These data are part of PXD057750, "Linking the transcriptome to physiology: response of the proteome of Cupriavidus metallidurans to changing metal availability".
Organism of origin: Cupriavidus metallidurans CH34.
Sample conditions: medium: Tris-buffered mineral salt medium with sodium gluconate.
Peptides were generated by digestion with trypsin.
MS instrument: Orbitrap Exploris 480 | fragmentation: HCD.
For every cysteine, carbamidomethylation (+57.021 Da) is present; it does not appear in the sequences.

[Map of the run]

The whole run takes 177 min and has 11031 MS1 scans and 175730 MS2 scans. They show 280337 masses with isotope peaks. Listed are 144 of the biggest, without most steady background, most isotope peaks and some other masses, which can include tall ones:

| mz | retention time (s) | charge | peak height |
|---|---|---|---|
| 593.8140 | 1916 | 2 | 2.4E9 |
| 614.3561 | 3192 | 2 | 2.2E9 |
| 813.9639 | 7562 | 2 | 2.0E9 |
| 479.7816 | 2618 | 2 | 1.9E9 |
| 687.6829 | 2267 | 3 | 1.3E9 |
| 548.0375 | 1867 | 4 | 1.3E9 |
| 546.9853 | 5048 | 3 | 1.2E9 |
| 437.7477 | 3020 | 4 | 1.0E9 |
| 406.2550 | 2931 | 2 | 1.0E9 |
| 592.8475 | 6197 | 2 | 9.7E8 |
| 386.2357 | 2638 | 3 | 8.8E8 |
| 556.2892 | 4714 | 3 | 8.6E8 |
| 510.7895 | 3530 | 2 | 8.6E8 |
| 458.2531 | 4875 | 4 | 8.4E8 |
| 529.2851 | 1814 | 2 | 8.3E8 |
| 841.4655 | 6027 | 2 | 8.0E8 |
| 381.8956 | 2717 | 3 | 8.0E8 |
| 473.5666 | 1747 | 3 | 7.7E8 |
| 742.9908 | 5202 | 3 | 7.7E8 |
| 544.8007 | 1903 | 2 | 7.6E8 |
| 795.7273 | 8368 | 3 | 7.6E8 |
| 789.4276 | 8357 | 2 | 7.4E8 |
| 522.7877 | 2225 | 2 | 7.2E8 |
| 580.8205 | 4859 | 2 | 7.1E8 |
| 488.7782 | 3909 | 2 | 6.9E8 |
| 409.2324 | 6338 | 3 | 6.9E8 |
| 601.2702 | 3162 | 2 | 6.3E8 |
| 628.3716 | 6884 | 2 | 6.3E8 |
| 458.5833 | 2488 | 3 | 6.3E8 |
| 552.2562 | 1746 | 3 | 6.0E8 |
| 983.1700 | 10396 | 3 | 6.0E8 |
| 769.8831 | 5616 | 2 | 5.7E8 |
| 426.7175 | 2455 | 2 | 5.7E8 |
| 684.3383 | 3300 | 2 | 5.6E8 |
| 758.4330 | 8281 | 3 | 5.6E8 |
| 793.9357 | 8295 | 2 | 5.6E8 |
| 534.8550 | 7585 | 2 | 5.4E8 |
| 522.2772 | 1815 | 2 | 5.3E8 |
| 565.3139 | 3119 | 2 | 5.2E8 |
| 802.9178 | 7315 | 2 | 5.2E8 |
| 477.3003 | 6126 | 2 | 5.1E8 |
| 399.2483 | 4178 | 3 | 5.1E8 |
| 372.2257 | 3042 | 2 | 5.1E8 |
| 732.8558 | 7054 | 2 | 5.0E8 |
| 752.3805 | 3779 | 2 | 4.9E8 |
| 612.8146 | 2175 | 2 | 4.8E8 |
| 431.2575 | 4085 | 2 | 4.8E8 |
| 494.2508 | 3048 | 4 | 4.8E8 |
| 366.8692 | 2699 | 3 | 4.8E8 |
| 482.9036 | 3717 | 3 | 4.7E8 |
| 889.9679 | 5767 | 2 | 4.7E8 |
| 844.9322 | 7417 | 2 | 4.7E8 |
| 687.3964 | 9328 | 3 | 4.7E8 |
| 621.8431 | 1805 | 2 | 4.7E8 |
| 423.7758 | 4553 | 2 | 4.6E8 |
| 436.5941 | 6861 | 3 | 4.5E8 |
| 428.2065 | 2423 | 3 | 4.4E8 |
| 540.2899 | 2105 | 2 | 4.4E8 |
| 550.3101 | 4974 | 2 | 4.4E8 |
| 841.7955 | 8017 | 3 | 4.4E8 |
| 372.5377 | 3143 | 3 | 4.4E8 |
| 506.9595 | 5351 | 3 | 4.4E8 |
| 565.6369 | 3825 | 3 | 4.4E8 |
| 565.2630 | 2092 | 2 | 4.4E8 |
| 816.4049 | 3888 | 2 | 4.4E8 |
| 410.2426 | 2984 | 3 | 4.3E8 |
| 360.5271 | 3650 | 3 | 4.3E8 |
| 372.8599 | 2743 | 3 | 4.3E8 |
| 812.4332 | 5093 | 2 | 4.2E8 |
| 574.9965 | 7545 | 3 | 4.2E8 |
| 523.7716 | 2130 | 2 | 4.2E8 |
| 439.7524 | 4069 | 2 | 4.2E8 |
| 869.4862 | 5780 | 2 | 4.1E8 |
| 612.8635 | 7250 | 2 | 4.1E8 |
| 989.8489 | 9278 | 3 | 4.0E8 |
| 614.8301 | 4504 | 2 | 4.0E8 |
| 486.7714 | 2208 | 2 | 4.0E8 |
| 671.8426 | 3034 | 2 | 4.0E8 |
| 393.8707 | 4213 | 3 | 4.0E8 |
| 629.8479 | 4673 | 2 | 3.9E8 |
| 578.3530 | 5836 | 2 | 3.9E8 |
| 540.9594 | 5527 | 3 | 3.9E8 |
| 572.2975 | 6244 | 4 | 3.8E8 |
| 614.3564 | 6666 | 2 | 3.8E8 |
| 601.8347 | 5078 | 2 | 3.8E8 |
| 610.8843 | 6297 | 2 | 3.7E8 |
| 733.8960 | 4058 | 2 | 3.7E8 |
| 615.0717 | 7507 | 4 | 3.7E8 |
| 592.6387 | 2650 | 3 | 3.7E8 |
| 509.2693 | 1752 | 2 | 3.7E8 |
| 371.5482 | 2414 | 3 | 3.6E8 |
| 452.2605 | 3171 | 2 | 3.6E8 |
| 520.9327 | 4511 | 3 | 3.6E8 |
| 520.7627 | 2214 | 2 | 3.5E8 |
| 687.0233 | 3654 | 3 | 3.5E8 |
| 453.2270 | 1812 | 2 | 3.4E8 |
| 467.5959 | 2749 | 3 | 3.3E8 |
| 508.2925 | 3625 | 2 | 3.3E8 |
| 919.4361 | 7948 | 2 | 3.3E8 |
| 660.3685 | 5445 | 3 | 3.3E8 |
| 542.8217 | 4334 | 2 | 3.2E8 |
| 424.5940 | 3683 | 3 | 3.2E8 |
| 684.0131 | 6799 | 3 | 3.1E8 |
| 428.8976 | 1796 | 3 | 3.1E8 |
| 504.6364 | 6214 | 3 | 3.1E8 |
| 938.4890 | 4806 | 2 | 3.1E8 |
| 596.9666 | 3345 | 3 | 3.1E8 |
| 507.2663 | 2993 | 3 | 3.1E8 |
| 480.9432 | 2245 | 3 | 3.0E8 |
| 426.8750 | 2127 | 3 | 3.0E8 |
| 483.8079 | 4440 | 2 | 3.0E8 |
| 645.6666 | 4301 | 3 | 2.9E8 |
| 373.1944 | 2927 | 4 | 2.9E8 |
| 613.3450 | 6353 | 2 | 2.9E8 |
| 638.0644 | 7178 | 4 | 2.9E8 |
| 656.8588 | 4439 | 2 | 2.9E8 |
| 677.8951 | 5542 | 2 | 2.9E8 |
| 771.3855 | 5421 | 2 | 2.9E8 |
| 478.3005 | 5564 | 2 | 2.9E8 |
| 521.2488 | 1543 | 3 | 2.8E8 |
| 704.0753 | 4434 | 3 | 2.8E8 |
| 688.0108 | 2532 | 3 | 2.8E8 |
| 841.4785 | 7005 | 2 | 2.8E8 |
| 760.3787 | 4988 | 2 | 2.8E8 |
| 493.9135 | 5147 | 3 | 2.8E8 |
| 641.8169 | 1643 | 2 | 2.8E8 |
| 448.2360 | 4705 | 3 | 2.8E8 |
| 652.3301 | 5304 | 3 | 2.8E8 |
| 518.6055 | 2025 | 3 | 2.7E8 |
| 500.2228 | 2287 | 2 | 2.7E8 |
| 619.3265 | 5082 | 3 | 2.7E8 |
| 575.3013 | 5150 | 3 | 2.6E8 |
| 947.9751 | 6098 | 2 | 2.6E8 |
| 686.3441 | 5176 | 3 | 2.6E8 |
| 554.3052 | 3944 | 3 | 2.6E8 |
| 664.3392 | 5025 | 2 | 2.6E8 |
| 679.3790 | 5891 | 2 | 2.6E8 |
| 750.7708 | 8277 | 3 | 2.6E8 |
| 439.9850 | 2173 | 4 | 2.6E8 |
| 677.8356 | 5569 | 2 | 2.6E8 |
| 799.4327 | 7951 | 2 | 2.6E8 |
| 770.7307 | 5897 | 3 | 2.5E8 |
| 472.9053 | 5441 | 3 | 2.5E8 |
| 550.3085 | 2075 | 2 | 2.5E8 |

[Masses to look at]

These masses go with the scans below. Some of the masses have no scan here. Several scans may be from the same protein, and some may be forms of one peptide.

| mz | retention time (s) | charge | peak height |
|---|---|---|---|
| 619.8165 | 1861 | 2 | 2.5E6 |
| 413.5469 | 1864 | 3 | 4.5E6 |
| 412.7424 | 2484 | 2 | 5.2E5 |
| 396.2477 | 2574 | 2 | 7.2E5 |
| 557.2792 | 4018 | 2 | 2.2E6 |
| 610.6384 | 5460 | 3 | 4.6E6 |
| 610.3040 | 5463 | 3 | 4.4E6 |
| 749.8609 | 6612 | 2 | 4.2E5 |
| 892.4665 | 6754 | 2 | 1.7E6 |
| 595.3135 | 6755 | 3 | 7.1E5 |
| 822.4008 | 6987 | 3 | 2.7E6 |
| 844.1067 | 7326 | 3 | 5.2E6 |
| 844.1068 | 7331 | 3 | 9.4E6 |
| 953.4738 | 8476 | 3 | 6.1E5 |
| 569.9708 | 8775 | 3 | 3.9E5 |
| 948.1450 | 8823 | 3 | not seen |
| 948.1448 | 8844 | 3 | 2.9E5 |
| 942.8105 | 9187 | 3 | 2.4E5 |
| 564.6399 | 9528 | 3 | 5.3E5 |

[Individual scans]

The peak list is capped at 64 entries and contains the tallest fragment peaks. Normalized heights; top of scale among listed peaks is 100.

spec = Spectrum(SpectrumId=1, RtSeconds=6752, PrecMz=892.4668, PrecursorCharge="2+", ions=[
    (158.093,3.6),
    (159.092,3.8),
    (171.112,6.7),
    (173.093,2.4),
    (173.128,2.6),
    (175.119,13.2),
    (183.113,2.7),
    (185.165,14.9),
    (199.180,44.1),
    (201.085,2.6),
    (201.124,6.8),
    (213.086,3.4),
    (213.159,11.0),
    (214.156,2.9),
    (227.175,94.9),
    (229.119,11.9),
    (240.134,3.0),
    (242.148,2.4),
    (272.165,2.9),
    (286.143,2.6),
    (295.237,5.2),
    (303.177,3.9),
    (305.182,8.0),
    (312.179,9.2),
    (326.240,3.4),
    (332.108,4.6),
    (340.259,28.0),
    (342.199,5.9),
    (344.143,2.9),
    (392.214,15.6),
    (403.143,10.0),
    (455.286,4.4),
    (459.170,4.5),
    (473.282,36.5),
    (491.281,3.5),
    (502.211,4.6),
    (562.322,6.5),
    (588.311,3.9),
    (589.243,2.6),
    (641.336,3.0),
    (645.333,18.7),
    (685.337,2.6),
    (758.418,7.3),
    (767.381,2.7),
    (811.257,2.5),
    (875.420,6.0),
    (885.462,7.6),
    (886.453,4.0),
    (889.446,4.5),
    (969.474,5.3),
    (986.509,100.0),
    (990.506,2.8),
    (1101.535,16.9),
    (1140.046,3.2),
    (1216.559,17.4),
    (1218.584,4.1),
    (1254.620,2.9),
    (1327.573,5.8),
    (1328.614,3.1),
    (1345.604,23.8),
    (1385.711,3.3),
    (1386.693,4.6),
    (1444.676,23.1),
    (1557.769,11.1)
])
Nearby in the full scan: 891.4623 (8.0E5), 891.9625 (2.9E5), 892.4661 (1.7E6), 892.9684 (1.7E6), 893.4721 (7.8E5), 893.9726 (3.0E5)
Peak annotations:
* 158.093 = y1-NH3
* 171.112 = LG internal
* 175.119 = y1
* 185.165 = IV-CO internal
* 199.180 = a2
* 201.124 = VE-CO internal
* 213.086 = DP internal
* 213.159 = IV internal
* 214.156 = LQ-CO internal
* 227.175 = b2
* 229.119 = VE internal
* 242.148 = LQ internal
* 303.177 = y2
* 340.259 = b3
* 344.143 = VED internal
* 455.286 = LIVE internal
* 459.170 = VEDD internal
* 473.282 = y4
* 588.311 = y5
* 645.333 = y6
* 758.418 = y7
* 889.446 = y8
* 969.474 = y9-NH3
* 986.509 = y9
* 1101.535 = y10
* 1216.559 = y11
* 1345.604 = y12
* 1444.676 = y13
* 1557.769 = y14
Assignment: ILIVEDDPMLGDGLQR
Assignment confidence: 0.99
Other possibilities: none found
From: DNA-binding response regulator in two-component regulatory system with QseC (qseB, Q1LDT5)

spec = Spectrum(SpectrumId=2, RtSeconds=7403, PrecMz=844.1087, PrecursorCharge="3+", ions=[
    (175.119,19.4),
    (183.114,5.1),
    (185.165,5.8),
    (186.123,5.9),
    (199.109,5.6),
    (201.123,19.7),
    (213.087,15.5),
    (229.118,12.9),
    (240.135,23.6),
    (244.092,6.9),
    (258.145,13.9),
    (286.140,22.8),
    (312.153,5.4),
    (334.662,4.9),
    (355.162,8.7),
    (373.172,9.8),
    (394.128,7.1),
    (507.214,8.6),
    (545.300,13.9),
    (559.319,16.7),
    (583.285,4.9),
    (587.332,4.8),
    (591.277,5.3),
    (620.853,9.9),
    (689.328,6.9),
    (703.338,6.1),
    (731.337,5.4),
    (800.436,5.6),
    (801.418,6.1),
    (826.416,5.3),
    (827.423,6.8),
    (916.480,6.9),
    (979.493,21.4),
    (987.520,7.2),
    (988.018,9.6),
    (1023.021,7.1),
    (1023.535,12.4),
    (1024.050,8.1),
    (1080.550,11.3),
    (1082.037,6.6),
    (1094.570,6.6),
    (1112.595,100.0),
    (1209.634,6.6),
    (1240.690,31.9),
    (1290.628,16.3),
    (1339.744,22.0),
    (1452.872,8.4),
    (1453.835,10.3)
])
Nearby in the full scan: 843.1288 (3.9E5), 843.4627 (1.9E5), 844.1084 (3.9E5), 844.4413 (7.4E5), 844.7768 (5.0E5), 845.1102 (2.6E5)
Peak annotations:
* 175.119 = y1
* 183.114 = b2-H2O
* 201.123 = b2
* 229.118 = LD internal
* 240.135 = b3-H2O
* 244.092 = DAG internal
* 258.145 = b3
* 286.140 = GLD internal
* 373.172 = SGLD internal
* 559.319 = y5
* 620.853 = y11^2
* 916.480 = y8
* 987.520 = y18^2
* 988.018 = y18^2+i
* 1023.021 = y19^2
* 1080.550 = y20^2
* 1094.570 = y10-H2O
* 1112.595 = y10
* 1240.690 = y11
* 1290.628 = b13
* 1339.744 = y12
Assignment: ISGLDAGADDYLVKPVELDELAAR
Assignment confidence: 0.90
Other possibilities: none found
From: DNA-binding response regulator in two-component regulatory system with QseC (qseB, Q1LDT5)

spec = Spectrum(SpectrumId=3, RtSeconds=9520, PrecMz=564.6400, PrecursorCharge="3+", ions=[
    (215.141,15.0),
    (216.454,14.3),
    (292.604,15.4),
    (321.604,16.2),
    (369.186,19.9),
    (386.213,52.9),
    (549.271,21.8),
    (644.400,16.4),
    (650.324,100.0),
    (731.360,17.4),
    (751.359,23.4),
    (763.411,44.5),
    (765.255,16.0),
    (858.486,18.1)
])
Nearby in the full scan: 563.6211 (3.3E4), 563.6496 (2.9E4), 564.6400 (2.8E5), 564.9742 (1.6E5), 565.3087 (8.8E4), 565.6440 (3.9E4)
Peak annotations:
* 215.141 = LT internal
* 369.186 = y3-NH3
* 386.213 = y3
* 549.271 = y4
* 650.324 = y5
* 763.411 = y6
* 858.486 = y7-H2O
Assignment: ESMLLELLLTYPNR
Assignment confidence: 0.90
Other possibilities: none found
From: DNA-binding response regulator in two-component regulatory system with QseC (qseB, Q1LDT5)

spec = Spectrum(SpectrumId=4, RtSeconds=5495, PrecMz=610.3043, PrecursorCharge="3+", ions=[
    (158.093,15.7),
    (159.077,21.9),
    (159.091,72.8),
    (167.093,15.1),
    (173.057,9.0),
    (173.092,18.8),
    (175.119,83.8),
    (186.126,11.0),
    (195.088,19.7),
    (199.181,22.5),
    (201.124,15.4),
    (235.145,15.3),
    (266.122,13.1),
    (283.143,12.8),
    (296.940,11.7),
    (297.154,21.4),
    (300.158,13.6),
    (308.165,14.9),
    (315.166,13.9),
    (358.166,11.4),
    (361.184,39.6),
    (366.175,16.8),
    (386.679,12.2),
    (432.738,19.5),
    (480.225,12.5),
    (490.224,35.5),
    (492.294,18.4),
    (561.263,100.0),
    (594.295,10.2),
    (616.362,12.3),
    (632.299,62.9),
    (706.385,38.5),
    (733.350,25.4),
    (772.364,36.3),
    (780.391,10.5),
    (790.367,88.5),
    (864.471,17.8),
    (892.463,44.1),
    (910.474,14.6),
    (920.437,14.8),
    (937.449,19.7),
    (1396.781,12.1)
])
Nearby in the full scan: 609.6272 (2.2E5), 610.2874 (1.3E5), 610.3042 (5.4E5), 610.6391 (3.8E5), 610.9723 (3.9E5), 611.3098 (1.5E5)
Peak annotations:
* 158.093 = y1-NH3
* 159.077 = GT internal
* 159.091 = immonium W
* 167.093 = GH-CO internal
* 173.092 = TA internal
* 175.119 = y1
* 195.088 = GH internal
* 199.181 = a2
* 266.122 = GHA internal
* 358.166 = y7-H2O^2
* 361.184 = y3
* 386.679 = y8-H2O^2
* 490.224 = y4
* 492.294 = b5
* 561.263 = y5
* 632.299 = y6
* 706.385 = b7
* 733.350 = y7
* 772.364 = y8-H2O
* 790.367 = y8
* 864.471 = a8
* 892.463 = b8
* 937.449 = y9
Assignment: LIGHAVDWFGTAAEADR
Assignment confidence: 0.99
Other possibilities: none found
From: DNA-binding response regulator in two-component regulatory system with QseC (qseB, Q1LDT5)

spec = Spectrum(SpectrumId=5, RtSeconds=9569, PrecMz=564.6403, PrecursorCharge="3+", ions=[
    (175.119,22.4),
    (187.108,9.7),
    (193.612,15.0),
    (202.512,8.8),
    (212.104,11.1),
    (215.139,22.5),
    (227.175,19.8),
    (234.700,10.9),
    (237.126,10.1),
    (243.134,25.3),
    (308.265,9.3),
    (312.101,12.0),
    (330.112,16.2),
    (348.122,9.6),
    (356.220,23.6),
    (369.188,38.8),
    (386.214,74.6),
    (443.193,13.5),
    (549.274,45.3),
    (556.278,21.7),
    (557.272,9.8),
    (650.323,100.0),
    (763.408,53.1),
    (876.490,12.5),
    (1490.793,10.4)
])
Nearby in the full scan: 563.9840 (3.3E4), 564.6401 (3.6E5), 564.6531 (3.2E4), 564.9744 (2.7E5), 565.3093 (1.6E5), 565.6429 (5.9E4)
Same precursor as scan 3. The peaks in common include that scan's y3, y4, y5 and y6.
Peak annotations:
* 175.119 = y1
* 193.612 = y3^2
* 212.104 = PN internal
* 215.139 = LT internal
* 227.175 = LL internal
* 243.134 = LE internal
* 330.112 = b3-H2O
* 348.122 = b3
* 356.220 = LLE internal
* 369.188 = y3-NH3
* 386.214 = y3
* 443.193 = b4-H2O
* 549.274 = y4
* 556.278 = b5-H2O
* 650.323 = y5
* 763.408 = y6
* 876.490 = y7
Assignment: ESMLLELLLTYPNR
Assignment confidence: 0.99
Other possibilities: none found
From: DNA-binding response regulator in two-component regulatory system with QseC (qseB, Q1LDT5)

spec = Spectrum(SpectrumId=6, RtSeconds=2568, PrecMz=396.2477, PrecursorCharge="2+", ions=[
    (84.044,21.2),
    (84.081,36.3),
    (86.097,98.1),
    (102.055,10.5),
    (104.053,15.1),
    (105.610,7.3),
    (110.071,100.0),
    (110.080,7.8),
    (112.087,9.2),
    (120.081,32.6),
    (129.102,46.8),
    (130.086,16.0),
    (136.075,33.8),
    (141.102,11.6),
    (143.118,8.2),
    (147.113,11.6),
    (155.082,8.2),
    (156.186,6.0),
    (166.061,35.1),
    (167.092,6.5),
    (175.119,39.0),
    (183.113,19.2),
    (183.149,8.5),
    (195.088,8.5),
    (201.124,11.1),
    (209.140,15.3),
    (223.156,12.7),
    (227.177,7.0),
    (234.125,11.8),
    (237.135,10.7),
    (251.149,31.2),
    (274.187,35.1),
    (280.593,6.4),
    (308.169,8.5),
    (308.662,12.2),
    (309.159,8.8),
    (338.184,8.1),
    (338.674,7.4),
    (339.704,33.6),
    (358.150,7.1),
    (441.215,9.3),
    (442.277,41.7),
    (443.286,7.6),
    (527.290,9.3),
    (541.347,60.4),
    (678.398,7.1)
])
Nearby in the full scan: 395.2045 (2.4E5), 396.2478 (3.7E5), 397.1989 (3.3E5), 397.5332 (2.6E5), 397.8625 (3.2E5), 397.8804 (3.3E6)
Peak annotations:
* 86.097 = immonium L/I
* 110.071 = immonium H
* 112.087 = immonium R-NH3
* 155.082 = PG internal
* 175.119 = y1
* 223.156 = a2
* 251.149 = b2
* 274.187 = y2
* 339.704 = y6^2
* 541.347 = y5
* 678.398 = y6
Assignment: LHPGIVR
Assignment confidence: 0.85
Other possibilities: none found
From: DNA-binding response regulator in two-component regulatory system with QseC (qseB, Q1LDT5)

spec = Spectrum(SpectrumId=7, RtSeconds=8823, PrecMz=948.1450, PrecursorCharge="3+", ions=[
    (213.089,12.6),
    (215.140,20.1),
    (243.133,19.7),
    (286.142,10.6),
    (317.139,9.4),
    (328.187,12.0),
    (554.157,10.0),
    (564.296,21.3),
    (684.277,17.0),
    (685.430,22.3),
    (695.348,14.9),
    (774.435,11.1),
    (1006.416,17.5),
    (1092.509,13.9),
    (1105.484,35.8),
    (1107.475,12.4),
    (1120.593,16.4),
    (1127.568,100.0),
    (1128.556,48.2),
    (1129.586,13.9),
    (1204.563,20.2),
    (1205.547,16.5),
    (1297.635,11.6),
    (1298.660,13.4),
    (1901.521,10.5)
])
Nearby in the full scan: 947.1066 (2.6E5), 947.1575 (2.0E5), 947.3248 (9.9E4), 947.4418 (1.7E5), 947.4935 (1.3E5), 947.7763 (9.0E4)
Peak annotations:
* 213.089 = PD internal
* 286.142 = DAV internal
* 328.187 = VLD internal
* 564.296 = y11^2
* 685.430 = y7
* 1006.416 = b9
* 1105.484 = b10
* 1127.568 = y11
* 1204.563 = b11
Assignment: AIGM(ox)MHYDAVVLDLGLPDDDGVALLGR
Assignment confidence: 0.30
Other possibilities: AIGMM(ox)HYDAVVLDLGLPDDDGVALLGR 0.30
These differ only in where the modification sits.
From: DNA-binding response regulator in two-component regulatory system with QseC (qseB, Q1LDT5), if the peptide is right

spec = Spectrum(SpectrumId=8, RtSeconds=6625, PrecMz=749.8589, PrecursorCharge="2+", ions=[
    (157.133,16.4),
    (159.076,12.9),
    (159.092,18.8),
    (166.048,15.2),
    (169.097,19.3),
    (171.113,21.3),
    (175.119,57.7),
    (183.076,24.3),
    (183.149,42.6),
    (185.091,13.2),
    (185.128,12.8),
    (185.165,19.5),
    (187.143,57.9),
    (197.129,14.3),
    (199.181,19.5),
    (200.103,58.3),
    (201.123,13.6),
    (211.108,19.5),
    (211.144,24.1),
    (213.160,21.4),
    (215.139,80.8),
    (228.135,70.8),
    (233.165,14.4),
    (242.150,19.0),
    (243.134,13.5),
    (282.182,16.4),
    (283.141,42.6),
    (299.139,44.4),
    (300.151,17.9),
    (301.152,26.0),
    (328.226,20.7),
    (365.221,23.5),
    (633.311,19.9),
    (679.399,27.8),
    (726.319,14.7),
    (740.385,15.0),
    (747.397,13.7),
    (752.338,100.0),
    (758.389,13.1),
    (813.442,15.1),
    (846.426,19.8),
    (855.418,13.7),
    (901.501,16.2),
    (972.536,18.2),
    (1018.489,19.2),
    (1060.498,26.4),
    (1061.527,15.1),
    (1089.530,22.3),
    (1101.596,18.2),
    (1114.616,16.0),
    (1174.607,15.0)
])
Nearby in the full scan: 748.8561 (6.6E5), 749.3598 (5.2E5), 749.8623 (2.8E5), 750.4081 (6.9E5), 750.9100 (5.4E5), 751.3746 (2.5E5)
Peak annotations: no ion series assigned
Assignment: none found

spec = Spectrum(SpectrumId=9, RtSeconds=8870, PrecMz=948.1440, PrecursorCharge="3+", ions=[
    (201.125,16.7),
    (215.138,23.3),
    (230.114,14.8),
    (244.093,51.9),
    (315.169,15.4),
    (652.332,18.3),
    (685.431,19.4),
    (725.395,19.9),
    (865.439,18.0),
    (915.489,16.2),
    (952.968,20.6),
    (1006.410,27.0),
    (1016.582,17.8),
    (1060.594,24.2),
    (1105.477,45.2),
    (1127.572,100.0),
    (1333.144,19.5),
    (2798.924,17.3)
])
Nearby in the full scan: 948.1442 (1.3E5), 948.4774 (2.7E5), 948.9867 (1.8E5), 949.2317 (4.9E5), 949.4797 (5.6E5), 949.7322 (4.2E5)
Peak annotations:
* 685.431 = y7
* 915.489 = y9
* 1006.410 = b9
* 1105.477 = b10
* 1127.572 = y11
Assignment: AIGM(ox)MHYDAVVLDLGLPDDDGVALLGR
Assignment confidence: 0.30
Other possibilities: AIGMM(ox)HYDAVVLDLGLPDDDGVALLGR 0.30
These differ only in where the modification sits.
From: DNA-binding response regulator in two-component regulatory system with QseC (qseB, Q1LDT5), if the peptide is right

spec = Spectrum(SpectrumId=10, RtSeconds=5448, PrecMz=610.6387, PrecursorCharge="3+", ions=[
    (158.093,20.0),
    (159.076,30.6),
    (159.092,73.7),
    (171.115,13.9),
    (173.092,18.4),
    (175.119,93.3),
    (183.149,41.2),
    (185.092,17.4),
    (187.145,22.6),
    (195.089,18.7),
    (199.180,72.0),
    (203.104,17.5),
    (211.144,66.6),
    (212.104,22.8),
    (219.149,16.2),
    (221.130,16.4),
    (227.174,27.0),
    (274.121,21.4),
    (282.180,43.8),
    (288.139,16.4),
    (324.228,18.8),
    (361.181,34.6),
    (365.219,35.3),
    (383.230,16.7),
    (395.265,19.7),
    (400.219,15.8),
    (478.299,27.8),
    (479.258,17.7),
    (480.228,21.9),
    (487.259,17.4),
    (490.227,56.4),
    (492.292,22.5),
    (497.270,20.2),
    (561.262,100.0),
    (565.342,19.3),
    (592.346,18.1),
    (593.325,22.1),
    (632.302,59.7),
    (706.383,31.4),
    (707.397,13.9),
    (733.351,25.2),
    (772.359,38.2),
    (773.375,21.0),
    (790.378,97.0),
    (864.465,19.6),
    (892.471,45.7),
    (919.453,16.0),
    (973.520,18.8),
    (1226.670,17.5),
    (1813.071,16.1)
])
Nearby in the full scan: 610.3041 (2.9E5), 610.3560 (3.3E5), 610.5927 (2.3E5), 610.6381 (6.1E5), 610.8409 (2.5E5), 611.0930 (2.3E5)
Peak annotations:
* 158.093 = y1-NH3
* 159.076 = GT internal
* 159.092 = immonium W
* 171.115 = IG internal
* 173.092 = TA internal
* 175.119 = y1
* 195.089 = GH internal
* 199.180 = a2
* 227.174 = b2
* 361.181 = y3
* 490.227 = y4
* 492.292 = b5
* 561.262 = y5
* 632.302 = y6
* 706.383 = b7
* 733.351 = y7
* 772.359 = y8-H2O
* 790.378 = y8
* 892.471 = b8
Assignment: LIGHAVDWFGTAAEADR selected as M+1
Assignment confidence: 0.99
Other possibilities: none found
From: DNA-binding response regulator in two-component regulatory system with QseC (qseB, Q1LDT5)

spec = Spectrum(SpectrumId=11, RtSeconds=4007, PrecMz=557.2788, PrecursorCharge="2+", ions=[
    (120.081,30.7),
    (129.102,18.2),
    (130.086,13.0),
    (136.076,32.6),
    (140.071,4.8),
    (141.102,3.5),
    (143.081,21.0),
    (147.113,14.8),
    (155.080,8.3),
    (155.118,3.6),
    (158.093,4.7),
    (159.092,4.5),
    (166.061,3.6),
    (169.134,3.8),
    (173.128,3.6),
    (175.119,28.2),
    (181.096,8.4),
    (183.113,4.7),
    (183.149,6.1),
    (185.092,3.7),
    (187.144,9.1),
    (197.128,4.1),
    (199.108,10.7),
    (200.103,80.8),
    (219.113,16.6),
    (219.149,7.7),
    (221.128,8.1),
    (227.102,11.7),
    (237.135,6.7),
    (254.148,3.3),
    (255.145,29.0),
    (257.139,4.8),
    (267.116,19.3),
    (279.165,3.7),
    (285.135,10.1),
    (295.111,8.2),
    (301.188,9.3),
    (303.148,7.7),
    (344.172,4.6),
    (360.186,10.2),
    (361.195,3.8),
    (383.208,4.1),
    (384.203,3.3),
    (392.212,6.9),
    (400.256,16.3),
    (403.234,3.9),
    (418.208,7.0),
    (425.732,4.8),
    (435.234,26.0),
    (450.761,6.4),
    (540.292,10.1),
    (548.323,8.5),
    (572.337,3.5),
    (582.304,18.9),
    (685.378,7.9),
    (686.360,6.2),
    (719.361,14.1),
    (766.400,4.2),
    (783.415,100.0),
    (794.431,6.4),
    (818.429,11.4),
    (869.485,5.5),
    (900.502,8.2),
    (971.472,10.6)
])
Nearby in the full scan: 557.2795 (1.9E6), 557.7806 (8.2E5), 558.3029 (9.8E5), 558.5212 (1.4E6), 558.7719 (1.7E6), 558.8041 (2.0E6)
Peak annotations:
* 143.081 = b2
* 158.093 = y1-NH3
* 159.092 = immonium W
* 175.119 = y1
* 200.103 = b3
* 344.172 = y2-NH3
* 361.195 = y2
* 383.208 = y6-H2O^2
* 392.212 = y6^2
* 540.292 = y4-NH3
* 686.360 = y5
* 783.415 = y6
* 971.472 = y8
Assignment: AAGMPEPVWR
Assignment confidence: 0.99
Other possibilities: none found
From: DNA-binding response regulator in two-component regulatory system with QseC (qseB, Q1LDT5)

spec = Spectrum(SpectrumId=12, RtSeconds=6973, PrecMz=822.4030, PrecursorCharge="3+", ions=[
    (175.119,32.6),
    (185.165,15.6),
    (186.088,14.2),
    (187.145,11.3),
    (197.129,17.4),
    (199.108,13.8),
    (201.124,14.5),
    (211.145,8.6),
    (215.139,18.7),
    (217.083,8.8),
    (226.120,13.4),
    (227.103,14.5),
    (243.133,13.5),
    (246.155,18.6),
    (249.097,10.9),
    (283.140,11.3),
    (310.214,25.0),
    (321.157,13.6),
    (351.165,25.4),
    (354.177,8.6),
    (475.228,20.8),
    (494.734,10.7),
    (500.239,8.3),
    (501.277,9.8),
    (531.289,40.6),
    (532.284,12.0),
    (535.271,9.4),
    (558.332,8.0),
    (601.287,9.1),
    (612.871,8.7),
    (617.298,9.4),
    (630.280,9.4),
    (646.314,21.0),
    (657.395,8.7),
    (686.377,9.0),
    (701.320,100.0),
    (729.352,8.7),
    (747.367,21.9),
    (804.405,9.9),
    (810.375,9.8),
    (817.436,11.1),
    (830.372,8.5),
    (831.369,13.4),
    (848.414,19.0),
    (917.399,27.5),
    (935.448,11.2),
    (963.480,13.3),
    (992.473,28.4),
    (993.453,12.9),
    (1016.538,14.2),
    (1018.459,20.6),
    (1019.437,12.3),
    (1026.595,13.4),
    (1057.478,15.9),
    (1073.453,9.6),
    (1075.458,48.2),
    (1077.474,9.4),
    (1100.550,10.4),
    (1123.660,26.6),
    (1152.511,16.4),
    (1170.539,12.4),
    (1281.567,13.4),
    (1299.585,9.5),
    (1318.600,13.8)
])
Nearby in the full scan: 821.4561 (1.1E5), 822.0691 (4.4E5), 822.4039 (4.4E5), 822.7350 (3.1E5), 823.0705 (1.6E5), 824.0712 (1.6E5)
Peak annotations:
* 186.088 = b3
* 246.155 = y2
* 351.165 = y7^2
* 475.228 = y5
* 701.320 = y7
* 830.372 = y8
* 831.369 = y8+i
* 917.399 = y9
* 963.480 = b10
* 1018.459 = y10
* 1075.458 = y11
* 1170.539 = y12-H2O
* 1299.585 = y13-H2O
Assignment: GAGYTLGTLEAIEIGTSEPEGGDRA selected as M+1
Assignment confidence: 0.90
Other possibilities: none found
From: DNA-binding response regulator in two-component regulatory system with QseC (qseB, Q1LDT5)

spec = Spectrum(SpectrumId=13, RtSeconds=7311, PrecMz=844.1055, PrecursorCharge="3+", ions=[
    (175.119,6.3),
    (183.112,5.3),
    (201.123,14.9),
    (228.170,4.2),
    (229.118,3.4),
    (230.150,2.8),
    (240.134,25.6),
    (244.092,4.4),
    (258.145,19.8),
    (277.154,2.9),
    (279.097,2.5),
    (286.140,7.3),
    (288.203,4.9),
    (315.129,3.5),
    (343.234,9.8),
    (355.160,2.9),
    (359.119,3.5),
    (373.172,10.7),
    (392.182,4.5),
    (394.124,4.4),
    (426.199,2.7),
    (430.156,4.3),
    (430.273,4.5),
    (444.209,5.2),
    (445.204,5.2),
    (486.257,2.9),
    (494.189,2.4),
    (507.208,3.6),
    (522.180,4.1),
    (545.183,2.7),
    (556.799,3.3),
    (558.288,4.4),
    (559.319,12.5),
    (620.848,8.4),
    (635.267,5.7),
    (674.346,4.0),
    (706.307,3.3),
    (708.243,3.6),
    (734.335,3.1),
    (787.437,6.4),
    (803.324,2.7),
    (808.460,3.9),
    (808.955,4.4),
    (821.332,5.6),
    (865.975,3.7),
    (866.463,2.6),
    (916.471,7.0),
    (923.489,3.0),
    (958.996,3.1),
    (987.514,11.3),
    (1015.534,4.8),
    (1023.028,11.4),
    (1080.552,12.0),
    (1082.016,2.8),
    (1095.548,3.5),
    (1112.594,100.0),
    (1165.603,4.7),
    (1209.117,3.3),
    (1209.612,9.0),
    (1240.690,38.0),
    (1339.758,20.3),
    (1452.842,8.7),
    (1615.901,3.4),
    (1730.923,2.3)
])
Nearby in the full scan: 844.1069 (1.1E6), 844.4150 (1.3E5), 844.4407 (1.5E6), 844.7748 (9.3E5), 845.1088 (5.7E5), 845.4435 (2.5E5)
The same precursor as scan 2, but 2 min earlier. The peaks in common include scan 2's y8, y10, y11, y11^2, y12, y18^2, y19^2 and y20^2.
Peak annotations:
* 175.119 = y1
* 183.112 = b2-H2O
* 201.123 = b2
* 228.170 = VK internal
* 229.118 = LD internal
* 230.150 = a3
* 240.134 = b3-H2O
* 244.092 = DAG internal
* 258.145 = b3
* 277.154 = YL internal
* 279.097 = DY internal
* 286.140 = GLD internal
* 315.129 = DAGA internal
* 359.119 = GADD internal
* 373.172 = SGLD internal
* 392.182 = DYL internal
* 394.124 = DDY internal
* 430.273 = y4
* 486.257 = b5
* 507.208 = DDYL internal
* 556.799 = y10^2
* 559.319 = y5
* 620.848 = y11^2
* 674.346 = y6
* 787.437 = y7
* 808.460 = y14^2
* 808.955 = y14^2+i
* 865.975 = y15^2
* 916.471 = y8
* 923.489 = y16^2
* 958.996 = y17^2
* 987.514 = y18^2
* 1015.534 = y9
* 1023.028 = y19^2
* 1080.552 = y20^2
* 1112.594 = y10
* 1165.603 = y22^2
* 1209.117 = y23^2
* 1209.612 = y23^2+i
* 1240.690 = y11
* 1339.758 = y12
* 1452.842 = y13
* 1615.901 = y14
* 1730.923 = y15
Assignment: ISGLDAGADDYLVKPVELDELAAR
Assignment confidence: 0.99
Other possibilities: none found
From: DNA-binding response regulator in two-component regulatory system with QseC (qseB, Q1LDT5)

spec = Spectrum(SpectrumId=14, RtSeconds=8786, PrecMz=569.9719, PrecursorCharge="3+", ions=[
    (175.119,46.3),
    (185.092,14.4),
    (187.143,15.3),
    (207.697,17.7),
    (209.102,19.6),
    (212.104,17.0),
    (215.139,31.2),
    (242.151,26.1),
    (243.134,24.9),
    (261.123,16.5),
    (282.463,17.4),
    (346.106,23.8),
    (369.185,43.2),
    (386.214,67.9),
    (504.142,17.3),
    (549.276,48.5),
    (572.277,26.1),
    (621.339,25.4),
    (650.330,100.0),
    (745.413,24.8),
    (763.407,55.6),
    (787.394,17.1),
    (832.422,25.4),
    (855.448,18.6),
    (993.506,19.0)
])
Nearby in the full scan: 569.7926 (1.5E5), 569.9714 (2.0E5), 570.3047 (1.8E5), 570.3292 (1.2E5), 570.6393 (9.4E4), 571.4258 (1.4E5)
Against scan 5, this peptide measures about 15.99 Da heavier. The peaks in common include scan 5's y1, y3, y4, y5 and y6.
Peak annotations:
* 175.119 = y1
* 187.143 = LT-CO internal
* 212.104 = PN internal
* 215.139 = LT internal
* 243.134 = LE internal
* 261.123 = YP internal
* 346.106 = b3-H2O
* 369.185 = y3-NH3
* 386.214 = y3
* 549.276 = y4
* 572.277 = b5-H2O
* 650.330 = y5
* 763.407 = y6
* 832.422 = b7
Assignment: ESM(ox)LLELLLTYPNR
Assignment confidence: 0.90
Other possibilities: none found
From: DNA-binding response regulator in two-component regulatory system with QseC (qseB, Q1LDT5)

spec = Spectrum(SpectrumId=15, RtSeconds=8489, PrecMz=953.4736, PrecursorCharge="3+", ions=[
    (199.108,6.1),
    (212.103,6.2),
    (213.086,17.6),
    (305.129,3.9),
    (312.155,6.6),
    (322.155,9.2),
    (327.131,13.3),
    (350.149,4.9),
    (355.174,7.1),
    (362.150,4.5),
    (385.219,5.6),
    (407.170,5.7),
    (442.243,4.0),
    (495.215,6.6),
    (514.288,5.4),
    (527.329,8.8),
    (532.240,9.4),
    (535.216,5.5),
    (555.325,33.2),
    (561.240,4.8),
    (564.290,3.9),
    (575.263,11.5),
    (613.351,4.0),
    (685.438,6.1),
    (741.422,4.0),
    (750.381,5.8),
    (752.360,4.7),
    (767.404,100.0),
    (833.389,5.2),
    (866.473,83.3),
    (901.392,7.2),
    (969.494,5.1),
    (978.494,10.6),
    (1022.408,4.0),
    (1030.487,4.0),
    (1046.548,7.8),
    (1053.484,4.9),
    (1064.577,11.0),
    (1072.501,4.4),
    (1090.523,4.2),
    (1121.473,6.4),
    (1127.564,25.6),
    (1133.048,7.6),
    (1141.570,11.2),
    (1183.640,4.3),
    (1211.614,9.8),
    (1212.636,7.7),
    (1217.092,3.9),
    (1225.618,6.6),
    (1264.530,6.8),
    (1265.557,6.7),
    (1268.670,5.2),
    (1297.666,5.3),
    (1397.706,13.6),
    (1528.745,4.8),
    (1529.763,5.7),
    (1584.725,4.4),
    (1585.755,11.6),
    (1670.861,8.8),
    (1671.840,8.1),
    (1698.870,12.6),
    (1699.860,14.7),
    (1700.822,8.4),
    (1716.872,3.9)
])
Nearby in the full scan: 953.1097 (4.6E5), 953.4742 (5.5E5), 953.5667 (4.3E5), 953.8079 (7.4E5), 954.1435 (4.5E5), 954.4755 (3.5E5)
Peak annotations:
* 561.240 = b10^2
* 564.290 = y11^2
* 685.438 = y7
* 1022.408 = b9
* 1121.473 = b10
* 1127.564 = y11
* 1297.666 = y13
Assignment: AIGM(ox)M(ox)HYDAVVLDLGLPDDDGVALLGR
Assignment confidence: 0.60
Other possibilities: none found
From: DNA-binding response regulator in two-component regulatory system with QseC (qseB, Q1LDT5), if the peptide is right

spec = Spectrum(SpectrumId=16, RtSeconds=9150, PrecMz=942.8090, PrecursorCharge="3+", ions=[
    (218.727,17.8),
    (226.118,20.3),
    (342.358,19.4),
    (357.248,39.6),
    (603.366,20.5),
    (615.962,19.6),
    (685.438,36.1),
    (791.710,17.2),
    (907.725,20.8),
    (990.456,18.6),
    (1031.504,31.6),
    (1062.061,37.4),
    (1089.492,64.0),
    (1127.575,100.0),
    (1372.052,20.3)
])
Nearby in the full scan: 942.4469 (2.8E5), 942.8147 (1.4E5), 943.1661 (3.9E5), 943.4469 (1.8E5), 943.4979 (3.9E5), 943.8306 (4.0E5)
Peak annotations:
* 685.438 = y7
* 1089.492 = b10
* 1127.575 = y11
Assignment: AIGMMHYDAVVLDLGLPDDDGVALLGR
Assignment confidence: 0.60
Other possibilities: none found
From: DNA-binding response regulator in two-component regulatory system with QseC (qseB, Q1LDT5), if the peptide is right

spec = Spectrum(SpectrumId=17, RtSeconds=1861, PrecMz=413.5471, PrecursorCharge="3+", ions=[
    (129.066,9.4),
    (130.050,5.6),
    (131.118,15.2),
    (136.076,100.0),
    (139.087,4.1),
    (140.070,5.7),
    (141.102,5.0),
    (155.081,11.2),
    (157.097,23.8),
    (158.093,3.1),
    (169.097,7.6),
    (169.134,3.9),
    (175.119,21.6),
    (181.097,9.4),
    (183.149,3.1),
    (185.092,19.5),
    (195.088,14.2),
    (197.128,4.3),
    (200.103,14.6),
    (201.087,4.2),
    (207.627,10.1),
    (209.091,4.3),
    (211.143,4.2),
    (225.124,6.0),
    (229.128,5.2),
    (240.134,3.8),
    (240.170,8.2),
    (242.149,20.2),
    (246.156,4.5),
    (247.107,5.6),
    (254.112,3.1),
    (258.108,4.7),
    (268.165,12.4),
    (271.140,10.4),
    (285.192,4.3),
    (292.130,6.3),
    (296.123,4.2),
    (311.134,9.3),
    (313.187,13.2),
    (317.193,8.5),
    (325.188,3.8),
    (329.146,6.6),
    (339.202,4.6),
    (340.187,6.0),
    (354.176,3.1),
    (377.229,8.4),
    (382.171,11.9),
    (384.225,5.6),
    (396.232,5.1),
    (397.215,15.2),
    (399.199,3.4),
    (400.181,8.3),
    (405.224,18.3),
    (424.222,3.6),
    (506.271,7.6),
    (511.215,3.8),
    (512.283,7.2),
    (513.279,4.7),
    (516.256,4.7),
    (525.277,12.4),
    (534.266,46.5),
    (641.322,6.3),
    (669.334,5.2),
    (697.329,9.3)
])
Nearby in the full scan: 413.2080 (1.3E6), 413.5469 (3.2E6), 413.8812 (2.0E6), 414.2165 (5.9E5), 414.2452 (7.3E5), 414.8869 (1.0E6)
Peak annotations:
* 136.076 = immonium Y
* 141.102 = PA-CO internal
* 155.081 = GP internal
* 158.093 = y1-NH3
* 169.097 = PA internal
* 175.119 = y1
* 183.149 = PL-CO internal
* 195.088 = b2
* 207.627 = y4^2
* 211.143 = PL internal
* 229.128 = y2-NH3
* 240.134 = PAA internal
* 246.156 = y2
* 268.165 = GPL internal
* 292.130 = YQ internal
* 317.193 = y3
* 340.187 = PLE internal
* 377.229 = a4
* 396.232 = y4-H2O
* 397.215 = y4-NH3
* 405.224 = b4
* 506.271 = a5
* 516.256 = b5-H2O
* 525.277 = y5-NH3
* 534.266 = b5
* 669.334 = a6
* 697.329 = b6
Assignment: HGPLEYQPAAR
Assignment confidence: 0.99
Other possibilities: none found
From: DNA-binding response regulator in two-component regulatory system with QseC (qseB, Q1LDT5)

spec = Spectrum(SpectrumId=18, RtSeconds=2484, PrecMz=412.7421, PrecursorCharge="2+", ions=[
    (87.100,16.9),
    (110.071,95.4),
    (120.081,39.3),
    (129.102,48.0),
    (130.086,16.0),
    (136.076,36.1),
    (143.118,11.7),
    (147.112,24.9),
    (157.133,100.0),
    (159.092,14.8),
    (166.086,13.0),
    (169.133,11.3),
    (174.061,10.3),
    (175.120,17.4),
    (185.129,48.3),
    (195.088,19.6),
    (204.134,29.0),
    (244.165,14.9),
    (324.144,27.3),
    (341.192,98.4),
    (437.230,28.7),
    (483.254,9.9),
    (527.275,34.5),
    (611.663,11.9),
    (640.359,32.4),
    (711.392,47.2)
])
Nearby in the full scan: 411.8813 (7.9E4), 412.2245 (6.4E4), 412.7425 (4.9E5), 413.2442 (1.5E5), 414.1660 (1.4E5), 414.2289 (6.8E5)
Peak annotations:
* 110.071 = immonium H
* 129.102 = y1-H2O
* 130.086 = y1-NH3
* 147.112 = y1
* 157.133 = a2
* 159.092 = immonium W
* 185.129 = b2
* 195.088 = HG internal
* 204.134 = y2
* 324.144 = WH internal
* 341.192 = y3
* 437.230 = LWH internal
* 527.275 = y4
* 640.359 = y5
* 711.392 = y6
Assignment: LALWHGK
Assignment confidence: 0.99
Other possibilities: none found
From: DNA-binding response regulator in two-component regulatory system with QseC (qseB, Q1LDT5)

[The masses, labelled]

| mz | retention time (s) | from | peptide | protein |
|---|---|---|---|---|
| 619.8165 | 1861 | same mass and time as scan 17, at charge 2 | HGPLEYQPAAR | qseB |
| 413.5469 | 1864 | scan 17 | HGPLEYQPAAR | qseB |
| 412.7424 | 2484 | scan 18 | LALWHGK | qseB |
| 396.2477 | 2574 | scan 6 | LHPGIVR | qseB |
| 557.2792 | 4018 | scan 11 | AAGMPEPVWR | qseB |
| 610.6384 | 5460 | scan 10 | LIGHAVDWFGTAAEADR selected as M+1 | qseB |
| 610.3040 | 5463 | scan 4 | LIGHAVDWFGTAAEADR | qseB |
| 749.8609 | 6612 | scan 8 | unknown | - |
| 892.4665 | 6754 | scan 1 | ILIVEDDPMLGDGLQR | qseB |
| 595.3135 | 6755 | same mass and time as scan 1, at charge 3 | ILIVEDDPMLGDGLQR | qseB |
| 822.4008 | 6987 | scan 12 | GAGYTLGTLEAIEIGTSEPEGGDRA selected as M+1 | qseB |
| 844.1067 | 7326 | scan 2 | ISGLDAGADDYLVKPVELDELAAR | qseB |
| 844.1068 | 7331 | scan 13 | ISGLDAGADDYLVKPVELDELAAR | qseB |
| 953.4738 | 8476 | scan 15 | AIGM(ox)M(ox)HYDAVVLDLGLPDDDGVALLGR (uncertain) | qseB, if the peptide is right |
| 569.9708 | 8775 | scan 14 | ESM(ox)LLELLLTYPNR | qseB |
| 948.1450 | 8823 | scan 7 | AIGM(ox)MHYDAVVLDLGLPDDDGVALLGR (only a guess) | qseB, if the peptide is right |
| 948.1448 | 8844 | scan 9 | AIGM(ox)MHYDAVVLDLGLPDDDGVALLGR (only a guess) | qseB, if the peptide is right |
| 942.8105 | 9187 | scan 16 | AIGMMHYDAVVLDLGLPDDDGVALLGR (uncertain) | qseB, if the peptide is right |
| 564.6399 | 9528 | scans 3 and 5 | ESMLLELLLTYPNR | qseB |

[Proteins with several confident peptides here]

- Scans 1, 2, 3, 4, 5, 6, 10, 11, 12, 13, 14, 17 and 18: 9 peptides of DNA-binding response regulator in two-component regulatory system with QseC (qseB, Q1LDT5). These scans cover residues 3-18, 22-38, 88-111, 119-146, 154-167, 201-207 and 211-235 of its 235 residues. Scans 7, 9, 15 and 16 may belong here too.